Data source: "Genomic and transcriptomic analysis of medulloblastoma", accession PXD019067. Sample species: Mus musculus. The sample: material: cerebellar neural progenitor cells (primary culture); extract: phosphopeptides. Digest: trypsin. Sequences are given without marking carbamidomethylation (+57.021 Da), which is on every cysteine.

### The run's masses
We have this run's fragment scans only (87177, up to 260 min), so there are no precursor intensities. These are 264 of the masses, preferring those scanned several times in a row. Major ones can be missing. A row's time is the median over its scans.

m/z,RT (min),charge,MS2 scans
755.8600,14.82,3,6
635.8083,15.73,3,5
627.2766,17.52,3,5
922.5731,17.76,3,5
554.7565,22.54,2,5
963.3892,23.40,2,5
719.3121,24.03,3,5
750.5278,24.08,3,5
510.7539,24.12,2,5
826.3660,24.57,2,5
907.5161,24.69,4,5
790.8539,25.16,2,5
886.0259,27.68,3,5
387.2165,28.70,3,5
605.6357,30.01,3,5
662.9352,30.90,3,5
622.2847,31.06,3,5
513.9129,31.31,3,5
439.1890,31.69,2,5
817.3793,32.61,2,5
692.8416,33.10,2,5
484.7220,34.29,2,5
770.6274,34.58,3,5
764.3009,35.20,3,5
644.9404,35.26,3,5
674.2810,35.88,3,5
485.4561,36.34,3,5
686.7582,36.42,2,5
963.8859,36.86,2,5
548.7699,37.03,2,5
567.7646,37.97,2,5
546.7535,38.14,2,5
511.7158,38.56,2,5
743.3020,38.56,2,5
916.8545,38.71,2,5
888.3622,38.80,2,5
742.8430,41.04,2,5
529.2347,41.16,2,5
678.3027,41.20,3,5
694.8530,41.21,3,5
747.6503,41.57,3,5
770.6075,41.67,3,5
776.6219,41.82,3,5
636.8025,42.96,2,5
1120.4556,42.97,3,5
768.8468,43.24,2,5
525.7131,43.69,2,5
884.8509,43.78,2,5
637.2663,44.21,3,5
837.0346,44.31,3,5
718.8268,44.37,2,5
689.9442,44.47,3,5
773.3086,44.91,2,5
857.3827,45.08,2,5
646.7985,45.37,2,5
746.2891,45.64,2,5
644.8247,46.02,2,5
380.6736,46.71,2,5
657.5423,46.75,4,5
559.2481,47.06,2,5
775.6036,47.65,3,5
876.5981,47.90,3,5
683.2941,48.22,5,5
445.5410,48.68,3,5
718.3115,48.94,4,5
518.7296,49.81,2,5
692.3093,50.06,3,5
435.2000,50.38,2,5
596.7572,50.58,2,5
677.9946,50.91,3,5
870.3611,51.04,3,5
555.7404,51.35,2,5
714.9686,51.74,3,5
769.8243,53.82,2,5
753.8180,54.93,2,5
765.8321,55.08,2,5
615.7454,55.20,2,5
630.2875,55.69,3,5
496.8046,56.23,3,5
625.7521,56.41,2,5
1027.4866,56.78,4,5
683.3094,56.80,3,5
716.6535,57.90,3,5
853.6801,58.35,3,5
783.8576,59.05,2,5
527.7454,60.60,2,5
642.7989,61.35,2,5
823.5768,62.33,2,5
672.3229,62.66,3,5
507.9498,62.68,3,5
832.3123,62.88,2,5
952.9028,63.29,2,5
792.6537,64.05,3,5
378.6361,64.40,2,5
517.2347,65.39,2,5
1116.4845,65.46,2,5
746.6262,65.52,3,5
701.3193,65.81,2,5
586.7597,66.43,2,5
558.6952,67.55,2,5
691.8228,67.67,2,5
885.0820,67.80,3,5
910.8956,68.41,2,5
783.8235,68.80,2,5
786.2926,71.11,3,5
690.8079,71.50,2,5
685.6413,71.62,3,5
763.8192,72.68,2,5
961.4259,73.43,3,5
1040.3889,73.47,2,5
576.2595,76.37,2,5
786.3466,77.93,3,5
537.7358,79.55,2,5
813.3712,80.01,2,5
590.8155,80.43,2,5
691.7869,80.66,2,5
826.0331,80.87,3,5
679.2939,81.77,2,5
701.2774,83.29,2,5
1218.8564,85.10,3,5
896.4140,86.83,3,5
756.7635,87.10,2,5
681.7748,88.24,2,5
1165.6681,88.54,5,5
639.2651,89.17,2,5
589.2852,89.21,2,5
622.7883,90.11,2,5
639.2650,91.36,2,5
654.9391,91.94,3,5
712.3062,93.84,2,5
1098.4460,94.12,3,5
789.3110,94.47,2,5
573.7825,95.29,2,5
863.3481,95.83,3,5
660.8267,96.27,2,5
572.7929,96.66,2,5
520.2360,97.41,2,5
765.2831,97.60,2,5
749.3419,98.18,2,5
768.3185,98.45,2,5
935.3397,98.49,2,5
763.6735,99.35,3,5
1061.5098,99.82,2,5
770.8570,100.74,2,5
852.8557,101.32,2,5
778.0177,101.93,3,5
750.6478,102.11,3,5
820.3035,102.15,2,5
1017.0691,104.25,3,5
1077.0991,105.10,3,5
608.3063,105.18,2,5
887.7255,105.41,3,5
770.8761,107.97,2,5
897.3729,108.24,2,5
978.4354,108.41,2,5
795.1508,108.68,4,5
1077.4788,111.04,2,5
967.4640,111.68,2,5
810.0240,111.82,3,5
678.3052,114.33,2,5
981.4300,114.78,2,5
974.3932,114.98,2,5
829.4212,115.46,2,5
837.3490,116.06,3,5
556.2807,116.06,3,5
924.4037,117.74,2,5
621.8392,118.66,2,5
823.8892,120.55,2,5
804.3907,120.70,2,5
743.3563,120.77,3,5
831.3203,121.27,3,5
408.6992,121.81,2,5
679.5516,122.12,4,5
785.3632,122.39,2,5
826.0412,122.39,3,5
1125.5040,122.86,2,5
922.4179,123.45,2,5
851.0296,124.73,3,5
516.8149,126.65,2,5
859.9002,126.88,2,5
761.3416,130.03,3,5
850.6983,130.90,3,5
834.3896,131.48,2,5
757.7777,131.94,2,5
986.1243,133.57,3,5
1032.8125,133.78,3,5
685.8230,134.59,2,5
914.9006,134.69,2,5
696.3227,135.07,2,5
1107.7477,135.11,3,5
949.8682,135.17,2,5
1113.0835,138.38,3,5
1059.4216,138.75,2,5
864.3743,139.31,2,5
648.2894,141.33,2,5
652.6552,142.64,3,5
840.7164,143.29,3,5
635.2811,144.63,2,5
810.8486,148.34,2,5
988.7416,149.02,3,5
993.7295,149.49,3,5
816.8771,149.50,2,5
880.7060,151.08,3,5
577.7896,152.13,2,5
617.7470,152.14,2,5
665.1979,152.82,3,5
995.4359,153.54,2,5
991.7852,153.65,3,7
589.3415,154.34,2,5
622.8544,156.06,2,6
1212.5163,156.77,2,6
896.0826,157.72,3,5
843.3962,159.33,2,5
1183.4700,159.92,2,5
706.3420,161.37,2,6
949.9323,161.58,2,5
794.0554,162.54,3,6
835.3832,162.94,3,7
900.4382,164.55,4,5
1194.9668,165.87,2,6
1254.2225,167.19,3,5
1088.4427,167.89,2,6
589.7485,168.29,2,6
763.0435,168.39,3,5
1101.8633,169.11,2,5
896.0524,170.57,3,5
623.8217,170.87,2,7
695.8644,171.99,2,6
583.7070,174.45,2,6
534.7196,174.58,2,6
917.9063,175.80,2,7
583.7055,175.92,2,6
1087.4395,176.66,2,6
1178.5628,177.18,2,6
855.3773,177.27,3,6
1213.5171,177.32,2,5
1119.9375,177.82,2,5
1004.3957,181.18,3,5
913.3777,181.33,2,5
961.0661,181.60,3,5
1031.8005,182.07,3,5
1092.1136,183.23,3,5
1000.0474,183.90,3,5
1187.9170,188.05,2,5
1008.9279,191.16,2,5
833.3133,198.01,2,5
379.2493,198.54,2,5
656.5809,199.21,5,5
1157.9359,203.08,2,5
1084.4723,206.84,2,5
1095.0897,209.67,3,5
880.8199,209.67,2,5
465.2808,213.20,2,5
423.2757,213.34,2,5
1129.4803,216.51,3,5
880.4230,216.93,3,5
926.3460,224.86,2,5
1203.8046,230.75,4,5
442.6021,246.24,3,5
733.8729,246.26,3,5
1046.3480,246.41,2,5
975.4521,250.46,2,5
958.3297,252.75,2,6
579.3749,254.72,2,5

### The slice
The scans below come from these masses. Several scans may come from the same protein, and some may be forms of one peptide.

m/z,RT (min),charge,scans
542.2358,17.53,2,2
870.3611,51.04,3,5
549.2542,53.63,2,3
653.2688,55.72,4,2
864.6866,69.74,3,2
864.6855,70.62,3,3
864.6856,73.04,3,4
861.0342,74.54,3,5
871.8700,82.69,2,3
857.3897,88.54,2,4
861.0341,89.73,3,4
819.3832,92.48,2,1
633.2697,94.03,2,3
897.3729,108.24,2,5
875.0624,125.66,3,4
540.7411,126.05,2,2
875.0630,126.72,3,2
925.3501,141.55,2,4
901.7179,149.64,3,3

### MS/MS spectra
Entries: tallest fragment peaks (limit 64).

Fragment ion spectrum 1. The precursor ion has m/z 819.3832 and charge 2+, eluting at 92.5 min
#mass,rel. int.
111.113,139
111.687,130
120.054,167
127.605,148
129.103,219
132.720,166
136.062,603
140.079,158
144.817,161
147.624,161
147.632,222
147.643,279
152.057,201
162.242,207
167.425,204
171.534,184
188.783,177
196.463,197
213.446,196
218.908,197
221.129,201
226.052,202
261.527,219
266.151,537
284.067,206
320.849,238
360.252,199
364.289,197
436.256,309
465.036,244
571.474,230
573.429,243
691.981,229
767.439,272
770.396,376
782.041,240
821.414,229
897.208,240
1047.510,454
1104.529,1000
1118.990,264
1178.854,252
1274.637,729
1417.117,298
Assignments:
266.151  b3-H3PO4
436.256  b5-H3PO4
770.396  prec-H3PO4++
821.414  y9
1047.510  y11
1104.529  y12
1274.637  y14
Proposed sequence: S[+79.9663]PVGLGPEGVSSASSAR
Certainty: good

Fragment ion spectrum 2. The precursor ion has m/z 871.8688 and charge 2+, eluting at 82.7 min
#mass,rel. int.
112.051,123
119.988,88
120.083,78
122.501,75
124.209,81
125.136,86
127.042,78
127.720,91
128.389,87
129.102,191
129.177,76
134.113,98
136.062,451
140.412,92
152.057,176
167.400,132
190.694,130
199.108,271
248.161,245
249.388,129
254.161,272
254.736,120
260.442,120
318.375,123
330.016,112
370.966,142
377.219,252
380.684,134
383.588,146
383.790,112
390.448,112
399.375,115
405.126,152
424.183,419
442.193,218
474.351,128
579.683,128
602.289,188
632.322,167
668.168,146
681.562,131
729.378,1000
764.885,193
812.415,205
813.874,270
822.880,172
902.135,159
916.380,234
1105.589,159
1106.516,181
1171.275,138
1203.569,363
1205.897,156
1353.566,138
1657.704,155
Assignments:
129.102  y1-H2O
199.108  b2
248.161  y2
442.193  b5-H3PO4
602.289  y11++
632.322  y6
729.378  y7
812.415  y8-H3PO4
822.880  prec-H3PO4++
916.380  b9-H3PO4
1105.589  y11-H3PO4
1106.516  y10
1203.569  y11
Proposed sequence: TPS[+79.9663]SSPPVT[+79.9663]PPASETK
Certainty: tentative
Other possibilities: TPSSS[+79.9663]PPVT[+79.9663]PPASETK [speculative]; TPSS[+79.9663]SPPVT[+79.9663]PPASETK [speculative]; T[+79.9663]PSSSPPVT[+79.9663]PPASETK [speculative]

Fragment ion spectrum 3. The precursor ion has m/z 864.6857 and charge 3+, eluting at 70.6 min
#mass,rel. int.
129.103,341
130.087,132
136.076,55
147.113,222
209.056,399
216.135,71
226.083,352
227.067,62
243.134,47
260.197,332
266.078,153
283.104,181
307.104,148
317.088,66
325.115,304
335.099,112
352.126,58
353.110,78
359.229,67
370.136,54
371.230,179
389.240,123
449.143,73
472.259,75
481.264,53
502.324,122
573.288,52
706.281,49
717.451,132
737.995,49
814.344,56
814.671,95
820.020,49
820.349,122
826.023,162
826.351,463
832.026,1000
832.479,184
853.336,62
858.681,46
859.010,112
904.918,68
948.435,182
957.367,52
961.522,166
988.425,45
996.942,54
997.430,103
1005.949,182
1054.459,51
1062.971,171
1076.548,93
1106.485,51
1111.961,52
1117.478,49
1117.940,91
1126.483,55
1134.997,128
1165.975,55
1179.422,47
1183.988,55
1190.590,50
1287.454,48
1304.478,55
Assignments:
129.103  y1-H2O
130.087  y1-NH3
136.076  Imm-Y
147.113  y1
209.056  b2-NH3
216.135  internal SK
226.083  b2
243.134  internal IE
260.197  y2
266.078  b3-NH3
283.104  b3
352.126  b4-H2O
353.110  b4-NH3
359.229  y6++
370.136  b4
371.230  y3-H2O
389.240  y3
472.259  y8-H2O++
481.264  y8++
502.324  y4
717.451  y6
832.026  prec-H3PO4+++
832.479  y7
858.681  prec-H2O+++
859.010  prec-NH3+++
904.918  y15-H3PO4++
948.435  y16-H3PO4++
957.367  b9
961.522  y8
988.425  y16-H2O++
997.430  y16++
1005.949  y17-H3PO4++
1062.971  y18-H3PO4++
1076.548  y9
1106.485  y19-H3PO4++
1111.961  y18++
1117.940  b20-H3PO4++
1134.997  y20-H3PO4++
1183.988  y20++
1190.590  y10
1304.478  b12-H3PO4
Proposed sequence: [-17.0265]-QNGSNDSDRYS[+79.9663]DNDEDSKIELK
Certainty: firm

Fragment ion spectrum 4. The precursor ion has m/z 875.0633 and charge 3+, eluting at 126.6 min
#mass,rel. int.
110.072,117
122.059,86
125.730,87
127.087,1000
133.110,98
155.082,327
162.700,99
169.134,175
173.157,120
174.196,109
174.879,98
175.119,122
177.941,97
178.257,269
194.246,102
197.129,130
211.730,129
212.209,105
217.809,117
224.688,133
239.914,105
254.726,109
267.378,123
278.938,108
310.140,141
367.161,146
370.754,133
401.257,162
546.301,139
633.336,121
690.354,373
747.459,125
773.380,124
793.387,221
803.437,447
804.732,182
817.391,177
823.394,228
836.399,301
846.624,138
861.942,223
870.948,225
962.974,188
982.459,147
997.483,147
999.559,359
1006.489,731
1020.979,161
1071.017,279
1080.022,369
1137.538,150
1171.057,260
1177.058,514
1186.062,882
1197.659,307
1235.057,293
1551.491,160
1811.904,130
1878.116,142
Assignments:
127.087  a2
155.082  b2
169.134  internal PV-CO
175.119  y1
197.129  internal PV
310.140  internal PPD
367.161  b4
546.301  y6
633.336  y7
690.354  y8
803.437  y9
861.942  y17-H2O++
870.948  y17++
962.974  y19-H3PO4++
999.559  y11
1006.489  y20-H3PO4++
1080.022  y21-H3PO4++
1137.538  y22-H3PO4++
1186.062  y23-H3PO4++
1197.659  y13
1235.057  y23++
Proposed sequence: GPPDFSS[+79.9663]DEEREPTPVLGSGASVGR
Certainty: good
Other possibilities: GPPDFSSDEEREPT[+79.9663]PVLGSGASVGR [speculative]; GPPDFS[+79.9663]SDEEREPTPVLGSGASVGR [speculative]

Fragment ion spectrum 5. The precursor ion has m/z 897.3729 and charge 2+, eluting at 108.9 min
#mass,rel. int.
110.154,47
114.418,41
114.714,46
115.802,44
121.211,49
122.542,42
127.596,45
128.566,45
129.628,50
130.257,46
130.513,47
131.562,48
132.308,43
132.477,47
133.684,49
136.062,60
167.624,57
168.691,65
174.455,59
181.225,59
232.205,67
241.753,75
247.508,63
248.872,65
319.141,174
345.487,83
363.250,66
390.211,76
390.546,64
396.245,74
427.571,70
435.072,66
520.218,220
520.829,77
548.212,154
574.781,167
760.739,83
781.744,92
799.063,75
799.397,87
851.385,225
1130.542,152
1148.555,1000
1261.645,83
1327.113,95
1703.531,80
Assignments:
390.211  y3
548.212  b5-H3PO4
574.781  y11++
851.385  y8
1130.542  y11-H2O
1148.555  y11
1261.645  y12
Proposed sequence: S[+79.9663]ST[+79.9663]PLPTVSSSAENTR
Certainty: tentative
Other possibilities: SS[+79.9663]T[+79.9663]PLPTVSSSAENTR [speculative]; S[+79.9663]S[+79.9663]TPLPTVSSSAENTR [speculative]

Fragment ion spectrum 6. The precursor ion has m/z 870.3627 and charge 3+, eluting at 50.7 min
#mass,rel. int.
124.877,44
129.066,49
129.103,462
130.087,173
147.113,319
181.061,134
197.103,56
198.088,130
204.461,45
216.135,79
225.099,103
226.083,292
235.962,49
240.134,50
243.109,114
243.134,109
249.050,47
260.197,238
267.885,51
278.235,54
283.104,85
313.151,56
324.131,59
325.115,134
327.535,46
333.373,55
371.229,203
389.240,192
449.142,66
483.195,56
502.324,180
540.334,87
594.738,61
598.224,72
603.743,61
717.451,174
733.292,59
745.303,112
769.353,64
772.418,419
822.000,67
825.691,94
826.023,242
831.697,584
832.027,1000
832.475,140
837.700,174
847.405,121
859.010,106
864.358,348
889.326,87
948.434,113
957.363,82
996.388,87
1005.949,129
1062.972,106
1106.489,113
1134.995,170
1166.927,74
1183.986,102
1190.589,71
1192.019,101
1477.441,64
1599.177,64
Compared with scan 3, the neutral mass is about 17.03 Da heavier. Shared peaks include that scan's y1, y2, y3, y4, y6, y7, y10 and y20++. Shifted by that mass: scan 3's b2 to 243.109.
Assignments:
129.103  y1-H2O
130.087  y1-NH3
147.113  y1
216.135  internal SK
225.099  b2-H2O
226.083  b2-NH3
243.109  b2
243.134  internal IE
260.197  y2
283.104  b3-NH3
371.229  y3-H2O
389.240  y3
483.195  b5-H2O
502.324  y4
598.224  b6-H2O
603.743  b11-H3PO4++
717.451  y6
769.353  y13-H3PO4++
832.475  y7
837.700  prec-H3PO4+++
847.405  y14-H3PO4++
864.358  prec-H2O+++
948.434  y16-H3PO4++
957.363  b9-NH3
1005.949  y17-H3PO4++
1062.972  y18-H3PO4++
1106.489  y19-H3PO4++
1134.995  y20-H3PO4++
1166.927  b20-NH3++
1183.986  y20++
1190.589  y10
1192.019  y21-H3PO4++
Proposed sequence: QNGSNDSDRYS[+79.9663]DNDEDSKIELK
Certainty: firm

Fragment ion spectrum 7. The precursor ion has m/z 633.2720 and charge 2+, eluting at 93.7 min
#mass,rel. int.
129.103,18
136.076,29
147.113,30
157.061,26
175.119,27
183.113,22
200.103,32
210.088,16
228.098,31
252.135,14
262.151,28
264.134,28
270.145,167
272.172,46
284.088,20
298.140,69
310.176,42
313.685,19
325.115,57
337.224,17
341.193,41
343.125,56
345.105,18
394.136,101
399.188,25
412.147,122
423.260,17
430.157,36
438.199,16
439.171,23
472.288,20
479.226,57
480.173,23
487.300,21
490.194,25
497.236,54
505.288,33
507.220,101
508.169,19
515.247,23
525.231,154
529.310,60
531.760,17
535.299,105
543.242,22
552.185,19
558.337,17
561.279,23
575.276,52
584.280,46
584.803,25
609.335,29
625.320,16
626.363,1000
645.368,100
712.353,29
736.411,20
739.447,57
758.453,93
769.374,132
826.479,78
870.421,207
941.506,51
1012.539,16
Assignments:
129.103  y1-H2O
136.076  Imm-Y
147.113  y1
298.140  b3-H3PO4
310.176  y2
399.188  b4-H3PO4
423.260  y3
543.242  b6-H3PO4
584.280  prec-H3PO4++
625.320  y5
712.353  y6
769.374  y7
870.421  y8
Proposed sequence: DS[+79.9663]LTGSSDLYK
Certainty: firm

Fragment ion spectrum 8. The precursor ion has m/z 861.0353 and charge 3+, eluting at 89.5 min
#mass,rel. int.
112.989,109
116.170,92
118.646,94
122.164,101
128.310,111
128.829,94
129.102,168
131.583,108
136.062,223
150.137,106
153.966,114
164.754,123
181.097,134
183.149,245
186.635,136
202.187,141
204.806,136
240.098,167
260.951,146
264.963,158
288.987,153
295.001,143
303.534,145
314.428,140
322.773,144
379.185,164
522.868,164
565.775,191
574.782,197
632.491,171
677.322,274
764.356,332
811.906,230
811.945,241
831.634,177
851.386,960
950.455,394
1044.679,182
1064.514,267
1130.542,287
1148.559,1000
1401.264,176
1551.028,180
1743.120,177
Assignments:
240.098  b2-H2O
565.775  y11-H2O++
574.782  y11++
677.322  y6
764.356  y7
851.386  y8
950.455  y9
1130.542  y11-H2O
1148.559  y11
Proposed sequence: EQGTES[+79.9663]RSST[+79.9663]PLPTVSSSAENTR
Certainty: speculative
Other possibilities: EQGT[+79.9663]ESRSST[+79.9663]PLPTVSSSAENTR [speculative]; EQGTESRSS[+79.9663]T[+79.9663]PLPTVSSSAENTR [speculative]; EQGTESRS[+79.9663]ST[+79.9663]PLPTVSSSAENTR [speculative]

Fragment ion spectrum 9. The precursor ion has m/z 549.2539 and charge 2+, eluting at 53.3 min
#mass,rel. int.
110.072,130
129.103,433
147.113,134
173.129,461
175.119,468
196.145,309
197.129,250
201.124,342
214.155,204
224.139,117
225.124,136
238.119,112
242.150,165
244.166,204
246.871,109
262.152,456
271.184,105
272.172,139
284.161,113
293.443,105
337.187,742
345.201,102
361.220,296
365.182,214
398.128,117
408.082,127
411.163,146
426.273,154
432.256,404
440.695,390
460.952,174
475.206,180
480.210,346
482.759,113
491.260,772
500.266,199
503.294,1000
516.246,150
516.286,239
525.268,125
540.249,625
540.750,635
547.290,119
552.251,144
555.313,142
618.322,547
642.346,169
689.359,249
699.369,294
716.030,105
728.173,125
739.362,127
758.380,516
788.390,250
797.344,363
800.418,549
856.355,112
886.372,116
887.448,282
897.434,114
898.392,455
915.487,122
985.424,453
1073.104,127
Assignments:
175.119  y1
214.155  a2
224.139  b2-H2O
225.124  b2-NH3
242.150  b2
262.152  y2
361.220  y3
432.256  y4
500.266  prec-H3PO4++
503.294  y5
540.249  prec-H2O++
540.750  prec-H2O++ isotope
618.322  y6
689.359  y7
758.380  y8-H3PO4
856.355  y8
Proposed sequence: QLS[+79.9663]ADAAVSR
Certainty: firm

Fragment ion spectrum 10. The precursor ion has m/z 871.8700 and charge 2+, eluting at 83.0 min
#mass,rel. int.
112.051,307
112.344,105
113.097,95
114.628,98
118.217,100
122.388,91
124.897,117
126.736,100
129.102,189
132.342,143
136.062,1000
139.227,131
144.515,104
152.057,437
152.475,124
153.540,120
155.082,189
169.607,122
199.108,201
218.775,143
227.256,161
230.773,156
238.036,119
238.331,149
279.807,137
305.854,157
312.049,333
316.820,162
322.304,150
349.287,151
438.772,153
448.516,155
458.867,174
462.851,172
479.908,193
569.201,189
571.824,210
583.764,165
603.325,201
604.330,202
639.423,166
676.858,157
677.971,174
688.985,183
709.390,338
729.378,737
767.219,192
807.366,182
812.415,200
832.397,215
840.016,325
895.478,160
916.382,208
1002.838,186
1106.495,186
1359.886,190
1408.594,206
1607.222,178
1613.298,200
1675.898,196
Assignments:
129.102  y1-H2O
199.108  b2
729.378  y7
812.415  y8-H3PO4
916.382  b9-H3PO4
1106.495  y10
Proposed sequence: TPSSS[+79.9663]PPVT[+79.9663]PPASETK
Certainty: tentative
Other possibilities: TPSS[+79.9663]SPPVT[+79.9663]PPASETK [speculative]; TPS[+79.9663]SSPPVT[+79.9663]PPASETK [speculative]

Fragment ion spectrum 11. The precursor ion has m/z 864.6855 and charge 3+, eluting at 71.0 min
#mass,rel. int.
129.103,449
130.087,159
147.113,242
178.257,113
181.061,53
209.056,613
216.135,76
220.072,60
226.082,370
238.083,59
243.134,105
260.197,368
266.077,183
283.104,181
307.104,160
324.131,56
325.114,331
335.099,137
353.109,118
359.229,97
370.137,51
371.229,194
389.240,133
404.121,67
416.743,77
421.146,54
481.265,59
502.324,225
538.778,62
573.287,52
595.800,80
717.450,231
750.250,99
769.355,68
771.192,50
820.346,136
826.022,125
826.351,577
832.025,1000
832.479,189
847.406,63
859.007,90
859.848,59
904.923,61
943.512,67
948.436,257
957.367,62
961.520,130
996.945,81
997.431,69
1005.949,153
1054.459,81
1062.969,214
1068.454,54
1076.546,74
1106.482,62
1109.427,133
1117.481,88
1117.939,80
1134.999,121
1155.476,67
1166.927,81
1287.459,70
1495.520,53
The same precursor as scan 3 and at about the same time. The peaks in common include scan 3's y4, y6, y6++, y7, y8, y8++, y9 and y16++.
Assignments:
129.103  y1-H2O
130.087  y1-NH3
147.113  y1
209.056  b2-NH3
216.135  internal SK
226.082  b2
243.134  internal IE
260.197  y2
266.077  b3-NH3
283.104  b3
353.109  b4-NH3
359.229  y6++
370.137  b4
371.229  y3-H2O
389.240  y3
416.743  y7++
481.265  y8++
502.324  y4
538.778  y9++
595.800  y10++
717.450  y6
769.355  y13-H3PO4++
832.025  prec-H3PO4+++
832.479  y7
847.406  y14-H3PO4++
859.007  prec-NH3+++
904.923  y15-H3PO4++
943.512  y8-H2O
948.436  y16-H3PO4++
957.367  b9
961.520  y8
997.431  y16++
1005.949  y17-H3PO4++
1062.969  y18-H3PO4++
1076.546  y9
1106.482  y19-H3PO4++
1117.939  b20-H3PO4++
1134.999  y20-H3PO4++
1155.476  y19++
1166.927  b20++
Proposed sequence: [-17.0265]-QNGSNDSDRYS[+79.9663]DNDEDSKIELK
Certainty: firm

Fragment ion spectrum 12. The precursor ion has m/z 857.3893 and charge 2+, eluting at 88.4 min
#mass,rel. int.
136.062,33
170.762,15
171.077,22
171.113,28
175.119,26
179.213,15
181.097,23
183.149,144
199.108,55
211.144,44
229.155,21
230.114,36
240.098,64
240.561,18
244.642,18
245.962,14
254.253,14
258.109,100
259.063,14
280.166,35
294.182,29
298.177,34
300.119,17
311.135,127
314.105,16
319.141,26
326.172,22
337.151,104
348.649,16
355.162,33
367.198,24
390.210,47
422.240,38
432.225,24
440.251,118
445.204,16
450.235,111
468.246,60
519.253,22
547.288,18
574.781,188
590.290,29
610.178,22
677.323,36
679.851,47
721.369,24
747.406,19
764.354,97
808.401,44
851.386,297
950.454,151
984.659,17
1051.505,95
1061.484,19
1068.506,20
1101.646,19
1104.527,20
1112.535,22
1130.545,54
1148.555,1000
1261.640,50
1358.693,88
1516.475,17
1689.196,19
Assignments:
171.113  internal PT-CO
175.119  y1
181.097  internal PT-H2O
183.149  internal PL-CO
199.108  internal PT
211.144  internal PL
258.109  b3-H3PO4
280.166  internal PTV-H2O
298.177  internal PTV
355.162  b4-H3PO4
390.210  y3
468.246  b5-H3PO4
519.253  y4
574.781  y11++
590.290  y5
677.323  y6
679.851  y13++
721.369  y14-H3PO4++
764.354  y7
808.401  prec-H3PO4++
851.386  y8
950.454  y9
1051.505  y10
1130.545  y11-H2O
1148.555  y11
1261.640  y12
1358.693  y13
Proposed sequence: SST[+79.9663]PLPTVSSSAENTR
Certainty: good
Other possibilities: SS[+79.9663]TPLPTVSSSAENTR [speculative]; S[+79.9663]STPLPTVSSSAENTR [speculative]

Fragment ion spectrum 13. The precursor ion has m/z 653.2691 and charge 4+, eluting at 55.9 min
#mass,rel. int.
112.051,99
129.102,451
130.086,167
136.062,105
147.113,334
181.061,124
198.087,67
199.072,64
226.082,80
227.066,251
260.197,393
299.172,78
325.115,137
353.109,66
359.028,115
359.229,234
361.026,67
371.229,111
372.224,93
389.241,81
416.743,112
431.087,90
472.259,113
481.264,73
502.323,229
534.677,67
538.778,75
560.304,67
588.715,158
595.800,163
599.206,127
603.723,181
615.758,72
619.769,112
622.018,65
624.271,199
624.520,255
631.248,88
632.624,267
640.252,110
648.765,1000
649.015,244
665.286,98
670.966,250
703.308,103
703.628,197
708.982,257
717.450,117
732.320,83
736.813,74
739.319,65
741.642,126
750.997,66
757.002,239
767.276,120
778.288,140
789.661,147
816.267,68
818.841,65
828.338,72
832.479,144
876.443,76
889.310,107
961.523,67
Against scan 6, the neutral mass is about 0.98 Da heavier. The peaks in common include that scan's y1, y2, y3, y4, y6 and y7.
Assignments:
129.102  y1-H2O
130.086  y1-NH3
147.113  y1
226.082  b2-H2O
227.066  b2-NH3
260.197  y2
359.229  y6++
371.229  y3-H2O
389.241  y3
416.743  y7++
472.259  y8-H2O++
481.264  y8++
502.323  y4
538.778  y9++
595.800  y10++
599.206  b6-H2O
648.765  prec-H2O++++
649.015  prec-NH3++++
665.286  y16+++
703.628  y17+++
717.450  y6
736.813  y12++
741.642  y18+++
789.661  y20+++
816.267  b14-H2O++
832.479  y7
961.523  y8
Proposed sequence: QN[+0.9840]GSNDSDRYS[+79.9663]DNDEDSKIELK
Certainty: good

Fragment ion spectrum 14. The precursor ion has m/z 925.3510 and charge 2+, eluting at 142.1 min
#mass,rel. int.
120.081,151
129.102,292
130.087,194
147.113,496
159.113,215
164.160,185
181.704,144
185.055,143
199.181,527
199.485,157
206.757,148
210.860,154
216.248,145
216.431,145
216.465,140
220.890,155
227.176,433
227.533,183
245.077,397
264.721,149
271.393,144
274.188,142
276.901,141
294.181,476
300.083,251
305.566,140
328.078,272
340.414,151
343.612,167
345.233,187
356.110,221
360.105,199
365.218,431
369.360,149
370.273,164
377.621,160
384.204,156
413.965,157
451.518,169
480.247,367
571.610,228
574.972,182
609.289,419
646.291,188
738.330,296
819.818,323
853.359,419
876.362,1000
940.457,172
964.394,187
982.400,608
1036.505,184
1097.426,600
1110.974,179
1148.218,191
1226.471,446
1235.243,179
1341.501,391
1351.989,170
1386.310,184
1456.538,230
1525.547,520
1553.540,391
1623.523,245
Assignments:
120.081  Imm-F
129.102  y1-H2O
130.087  y1-NH3
147.113  y1
199.181  a2
227.176  b2
245.077  internal DE
294.181  y2
360.105  internal DDE
365.218  y3
480.247  y4
609.289  y5
738.330  y6
819.818  y14-H3PO4++
853.359  y7
876.362  prec-H3PO4++
964.394  y8-H2O
982.400  y8
1097.426  y9
1226.471  y10
1341.501  y11
1525.547  y13-H3PO4
1623.523  y13
Proposed sequence: ILS[+79.9663]DDEDEDEEDAFK
Certainty: firm

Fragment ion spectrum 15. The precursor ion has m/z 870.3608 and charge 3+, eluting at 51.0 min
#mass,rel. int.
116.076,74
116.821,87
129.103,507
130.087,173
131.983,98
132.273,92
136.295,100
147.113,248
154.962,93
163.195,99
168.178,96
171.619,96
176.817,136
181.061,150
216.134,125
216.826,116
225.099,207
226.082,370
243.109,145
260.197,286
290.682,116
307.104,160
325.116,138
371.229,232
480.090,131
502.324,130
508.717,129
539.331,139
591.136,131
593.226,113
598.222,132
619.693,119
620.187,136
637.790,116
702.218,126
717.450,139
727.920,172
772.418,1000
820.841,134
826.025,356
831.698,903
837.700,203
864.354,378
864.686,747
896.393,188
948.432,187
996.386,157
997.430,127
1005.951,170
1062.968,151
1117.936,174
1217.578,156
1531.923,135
The same precursor as scan 6 and at about the same time. The peaks in common include scan 6's b2, y1, y2, y4 and y6.
Assignments:
129.103  y1-H2O
130.087  y1-NH3
147.113  y1
225.099  b2-H2O
226.082  b2-NH3
243.109  b2
260.197  y2
371.229  y3-H2O
502.324  y4
598.222  b6-H2O
717.450  y6
837.700  prec-H3PO4+++
864.354  prec-H2O+++
864.686  prec-NH3+++
896.393  y14++
948.432  y16-H3PO4++
997.430  y16++
1005.951  y17-H3PO4++
1062.968  y18-H3PO4++
Proposed sequence: QNGSNDSDRYS[+79.9663]DNDEDSKIELK
Certainty: fair
Other possibilities: QNGSNDS[+79.9663]DRYSDNDEDSKIELK [speculative]

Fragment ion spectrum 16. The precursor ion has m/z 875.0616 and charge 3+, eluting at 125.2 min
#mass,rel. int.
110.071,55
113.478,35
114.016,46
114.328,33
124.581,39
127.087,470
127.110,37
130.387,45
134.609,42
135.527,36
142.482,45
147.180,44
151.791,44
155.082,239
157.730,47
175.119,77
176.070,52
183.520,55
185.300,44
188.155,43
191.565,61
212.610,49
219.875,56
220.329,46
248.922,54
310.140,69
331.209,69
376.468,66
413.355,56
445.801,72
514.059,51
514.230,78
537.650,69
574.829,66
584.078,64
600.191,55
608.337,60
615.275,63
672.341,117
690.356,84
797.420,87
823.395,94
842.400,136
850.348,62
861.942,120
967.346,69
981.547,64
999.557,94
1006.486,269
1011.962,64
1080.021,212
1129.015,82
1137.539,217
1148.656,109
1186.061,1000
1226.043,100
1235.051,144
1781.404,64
The same precursor as scan 4. A modification may sit on another residue here, which would move the fragments between the two sites. The peaks in common include that scan's b2, y1, y8, y11 and y23++.
Assignments:
127.087  a2
155.082  b2
175.119  y1
310.140  internal PPD
331.209  y3
514.230  b5
672.341  y8-H2O
690.356  y8
797.420  y16-H3PO4++
842.400  prec-H3PO4+++
861.942  y17-H3PO4++
981.547  y11-H2O
999.557  y11
1006.486  y20-H3PO4++
1011.962  y19++
1080.021  y21-H3PO4++
1129.015  y21++
1137.539  y22-H3PO4++
1186.061  y23-H3PO4++
1226.043  y23-H2O++
1235.051  y23++
Proposed sequence: GPPDFSSDEEREPT[+79.9663]PVLGSGASVGR
Certainty: good

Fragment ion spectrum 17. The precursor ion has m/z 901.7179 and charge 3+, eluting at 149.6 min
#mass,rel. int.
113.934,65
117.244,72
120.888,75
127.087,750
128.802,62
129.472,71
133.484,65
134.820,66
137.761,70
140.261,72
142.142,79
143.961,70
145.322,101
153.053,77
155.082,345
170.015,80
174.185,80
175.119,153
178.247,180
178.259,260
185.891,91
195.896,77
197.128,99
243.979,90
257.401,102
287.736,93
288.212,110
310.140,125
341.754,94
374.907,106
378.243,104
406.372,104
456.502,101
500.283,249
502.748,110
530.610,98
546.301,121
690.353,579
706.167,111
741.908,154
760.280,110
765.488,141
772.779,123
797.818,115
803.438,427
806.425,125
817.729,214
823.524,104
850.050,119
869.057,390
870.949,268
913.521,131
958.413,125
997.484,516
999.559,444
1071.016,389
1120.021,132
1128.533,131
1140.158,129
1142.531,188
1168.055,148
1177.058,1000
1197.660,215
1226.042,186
Relative to scan 4, the neutral mass is about 79.96 Da heavier. Shared peaks include scan 4's b2, y1, y6, y8, y9, y11, y13 and y17++.
Assignments:
127.087  a2
155.082  b2
175.119  y1
197.128  internal PV
310.140  internal PPD
500.283  y11++
546.301  y6
690.353  y8
741.908  y15++
803.438  y9
806.425  y16++
869.057  prec-H3PO4+++
870.949  y17++
958.413  b17-H3PO4++
999.559  y11
1197.660  y13
1226.042  y23-H3PO4++
Proposed sequence: GPPDFS[+79.9663]S[+79.9663]DEEREPTPVLGSGASVGR
Certainty: good

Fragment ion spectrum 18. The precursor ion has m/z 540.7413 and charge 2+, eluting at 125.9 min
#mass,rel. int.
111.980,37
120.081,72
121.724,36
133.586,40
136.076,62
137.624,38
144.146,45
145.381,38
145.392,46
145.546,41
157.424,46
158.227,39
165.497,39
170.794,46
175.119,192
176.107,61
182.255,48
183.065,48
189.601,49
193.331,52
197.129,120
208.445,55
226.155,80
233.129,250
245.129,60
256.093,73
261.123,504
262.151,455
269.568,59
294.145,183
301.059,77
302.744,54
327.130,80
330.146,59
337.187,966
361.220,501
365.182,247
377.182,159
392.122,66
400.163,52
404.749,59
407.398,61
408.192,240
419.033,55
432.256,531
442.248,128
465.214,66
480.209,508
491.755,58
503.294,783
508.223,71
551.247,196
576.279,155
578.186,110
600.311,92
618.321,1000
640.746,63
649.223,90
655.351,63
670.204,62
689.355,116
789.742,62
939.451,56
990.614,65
Compared with scan 9, the neutral mass is about 17.03 Da lighter. Shared peaks include scan 9's y1, y2, y3, y4, y5, y6 and y7.
Assignments:
175.119  y1
197.129  a2
262.151  y2
294.145  b3-H3PO4
361.220  y3
365.182  b4-H3PO4
392.122  b3
432.256  y4
480.209  b5-H3PO4
491.755  prec-H3PO4++
503.294  y5
551.247  b6-H3PO4
578.186  b5
600.311  y6-H2O
618.321  y6
649.223  b6
689.355  y7
Proposed sequence: [-17.0265]-QLS[+79.9663]ADAAVSR
Certainty: firm

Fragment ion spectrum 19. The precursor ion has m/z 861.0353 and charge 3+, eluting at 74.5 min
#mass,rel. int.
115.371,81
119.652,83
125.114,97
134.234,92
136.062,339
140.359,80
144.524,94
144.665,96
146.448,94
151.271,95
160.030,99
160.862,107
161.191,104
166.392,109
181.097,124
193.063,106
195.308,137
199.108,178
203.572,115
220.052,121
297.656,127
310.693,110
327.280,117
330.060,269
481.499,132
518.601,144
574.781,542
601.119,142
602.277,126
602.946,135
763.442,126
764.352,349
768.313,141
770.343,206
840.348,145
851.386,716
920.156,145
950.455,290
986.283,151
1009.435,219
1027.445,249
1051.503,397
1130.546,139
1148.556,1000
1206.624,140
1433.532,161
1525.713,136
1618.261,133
Assignments:
181.097  internal TP-H2O
199.108  internal TP
574.781  y11++
764.352  y7
770.343  b7-H3PO4
851.386  y8
950.455  y9
1051.503  y10
1130.546  y11-H2O
1148.556  y11
1433.532  b12
Proposed sequence: EQGTES[+79.9663]RSS[+79.9663]TPLPTVSSSAENTR
Certainty: speculative
Other possibilities: EQGTES[+79.9663]RSST[+79.9663]PLPTVSSSAENTR [speculative]; EQGT[+79.9663]ESRSS[+79.9663]TPLPTVSSSAENTR [speculative]; EQGT[+79.9663]ESRSST[+79.9663]PLPTVSSSAENTR [speculative]

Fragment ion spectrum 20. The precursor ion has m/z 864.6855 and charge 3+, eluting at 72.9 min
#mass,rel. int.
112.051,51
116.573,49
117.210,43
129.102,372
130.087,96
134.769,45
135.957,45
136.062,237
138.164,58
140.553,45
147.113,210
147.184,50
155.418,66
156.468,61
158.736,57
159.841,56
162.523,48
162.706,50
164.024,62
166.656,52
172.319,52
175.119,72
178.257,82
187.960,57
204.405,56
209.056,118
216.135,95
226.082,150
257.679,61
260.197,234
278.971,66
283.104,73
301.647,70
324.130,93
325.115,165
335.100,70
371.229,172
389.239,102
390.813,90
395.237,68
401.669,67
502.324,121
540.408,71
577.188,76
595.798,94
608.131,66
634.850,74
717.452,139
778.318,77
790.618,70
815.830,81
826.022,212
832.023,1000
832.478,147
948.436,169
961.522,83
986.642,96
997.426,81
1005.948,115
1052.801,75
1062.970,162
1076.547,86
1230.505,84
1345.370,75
The same precursor as scan 11, but 2 min later. Recurring here: scan 11's y3, y4, y6, y7, y8, y9, y10++ and y16++.
Assignments:
129.102  y1-H2O
130.087  y1-NH3
147.113  y1
209.056  b2-NH3
216.135  internal SK
226.082  b2
260.197  y2
283.104  b3
371.229  y3-H2O
389.239  y3
502.324  y4
595.798  y10++
717.452  y6
832.023  prec-H3PO4+++
832.478  y7
948.436  y16-H3PO4++
961.522  y8
997.426  y16++
1005.948  y17-H3PO4++
1062.970  y18-H3PO4++
1076.547  y9
Proposed sequence: [-17.0265]-QNGSNDSDRYS[+79.9663]DNDEDSKIELK
Certainty: tentative
Other possibilities: [-17.0265]-QNGSNDS[+79.9663]DRYSDNDEDSKIELK [tentative]

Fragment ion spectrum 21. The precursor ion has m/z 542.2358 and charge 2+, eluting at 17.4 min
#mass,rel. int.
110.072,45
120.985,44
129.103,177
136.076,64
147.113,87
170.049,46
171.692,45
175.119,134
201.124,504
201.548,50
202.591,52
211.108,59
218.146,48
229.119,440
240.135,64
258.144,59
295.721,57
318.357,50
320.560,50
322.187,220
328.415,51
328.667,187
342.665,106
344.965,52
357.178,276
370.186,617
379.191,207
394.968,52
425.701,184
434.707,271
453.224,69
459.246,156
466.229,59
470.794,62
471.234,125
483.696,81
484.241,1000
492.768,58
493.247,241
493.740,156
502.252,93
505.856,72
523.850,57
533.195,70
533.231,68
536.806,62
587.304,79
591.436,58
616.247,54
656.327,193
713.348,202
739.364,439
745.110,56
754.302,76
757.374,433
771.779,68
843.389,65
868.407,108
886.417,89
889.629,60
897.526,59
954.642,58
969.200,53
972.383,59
Assignments:
110.072  Imm-H
175.119  y1
201.124  a2
211.108  b2-H2O
229.119  b2
322.187  y2
328.667  y5-H3PO4++
379.191  y6-H3PO4++
459.246  y3
483.696  y7-H2O++
493.247  prec-H3PO4++
533.231  prec-H2O++
587.304  y4
656.327  y5-H3PO4
754.302  y5
757.374  y6-H3PO4
886.417  y7-H3PO4
Proposed sequence: VETS[+79.9663]QHFR
Certainty: firm

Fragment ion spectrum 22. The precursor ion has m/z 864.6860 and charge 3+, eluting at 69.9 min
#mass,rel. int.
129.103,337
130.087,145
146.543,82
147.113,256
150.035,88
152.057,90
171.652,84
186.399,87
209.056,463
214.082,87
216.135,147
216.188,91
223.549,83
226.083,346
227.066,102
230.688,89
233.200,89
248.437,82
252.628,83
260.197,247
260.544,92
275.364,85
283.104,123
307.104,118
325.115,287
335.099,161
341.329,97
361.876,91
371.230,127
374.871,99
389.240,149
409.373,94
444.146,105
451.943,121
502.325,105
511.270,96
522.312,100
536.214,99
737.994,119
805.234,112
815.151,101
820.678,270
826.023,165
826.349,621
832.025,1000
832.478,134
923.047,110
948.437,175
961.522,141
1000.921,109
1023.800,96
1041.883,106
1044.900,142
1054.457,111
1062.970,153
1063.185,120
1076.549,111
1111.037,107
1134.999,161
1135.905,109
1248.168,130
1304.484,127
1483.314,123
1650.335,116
Same precursor as scan 3. Recurring here: scan 3's b3, y1, y2, y3, y4, y7, y8 and y9.
Assignments:
129.103  y1-H2O
130.087  y1-NH3
147.113  y1
209.056  b2-NH3
226.083  b2
260.197  y2
283.104  b3
371.230  y3-H2O
389.240  y3
502.325  y4
832.025  prec-H3PO4+++
832.478  y7
948.437  y16-H3PO4++
961.522  y8
1062.970  y18-H3PO4++
1076.549  y9
1134.999  y20-H3PO4++
1304.484  b12-H3PO4
Proposed sequence: [-17.0265]-QNGSNDSDRYS[+79.9663]DNDEDSKIELK
Certainty: tentative
Other possibilities: [-17.0265]-QNGSNDS[+79.9663]DRYSDNDEDSKIELK [tentative]

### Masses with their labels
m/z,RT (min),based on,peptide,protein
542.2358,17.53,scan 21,VETS[+79.9663]QHFR,Tmpo
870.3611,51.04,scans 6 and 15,QNGSNDSDRYS[+79.9663]DNDEDSKIELK,Tmpo
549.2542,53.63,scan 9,QLS[+79.9663]ADAAVSR,Elfn2
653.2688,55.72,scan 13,QN[+0.9840]GSNDSDRYS[+79.9663]DNDEDSKIELK,Tmpo
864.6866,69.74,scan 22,[-17.0265]-QNGSNDSDRYS[+79.9663]DNDEDSKIELK (site uncertain),Tmpo
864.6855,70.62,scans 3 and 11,[-17.0265]-QNGSNDSDRYS[+79.9663]DNDEDSKIELK,Tmpo
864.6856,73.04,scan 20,[-17.0265]-QNGSNDSDRYS[+79.9663]DNDEDSKIELK (site uncertain),Tmpo
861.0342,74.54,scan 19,EQGTES[+79.9663]RSS[+79.9663]TPLPTVSSSAENTR (only a guess),"Tmpo, if the peptide is right"
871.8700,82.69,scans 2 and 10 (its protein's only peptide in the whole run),TPSSS[+79.9663]PPVT[+79.9663]PPASETK (uncertain),"Dtl, if the peptide is right (rests on one peptide)"
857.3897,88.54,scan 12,SST[+79.9663]PLPTVSSSAENTR (site uncertain),Tmpo
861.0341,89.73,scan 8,EQGTES[+79.9663]RSST[+79.9663]PLPTVSSSAENTR (only a guess),"Tmpo, if the peptide is right"
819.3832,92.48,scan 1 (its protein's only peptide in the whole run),S[+79.9663]PVGLGPEGVSSASSAR,Ccnt2 (rests on one peptide)
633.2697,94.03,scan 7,DS[+79.9663]LTGSSDLYK,Pum1
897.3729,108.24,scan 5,S[+79.9663]ST[+79.9663]PLPTVSSSAENTR (site uncertain),Tmpo
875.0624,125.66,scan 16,GPPDFSSDEEREPT[+79.9663]PVLGSGASVGR,Tmpo
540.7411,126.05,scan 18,[-17.0265]-QLS[+79.9663]ADAAVSR,Elfn2
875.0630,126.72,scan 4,GPPDFSS[+79.9663]DEEREPTPVLGSGASVGR (site uncertain),Tmpo
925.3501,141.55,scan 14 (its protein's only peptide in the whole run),ILS[+79.9663]DDEDEDEEDAFK,Ercc6l (rests on one peptide)
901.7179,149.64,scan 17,GPPDFS[+79.9663]S[+79.9663]DEEREPTPVLGSGASVGR,Tmpo

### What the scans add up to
- Scans 3, 4, 5, 6, 11, 12, 13, 15, 16, 17, 20, 21 and 22: 4 peptides of Lamina-associated polypeptide 2, isoforms beta/delta/epsilon/gamma (Tmpo, Q61029). These scans cover residues 61-85, 157-194 and 261-268 of its 452 residues. Scans 8 and 19 may belong here too.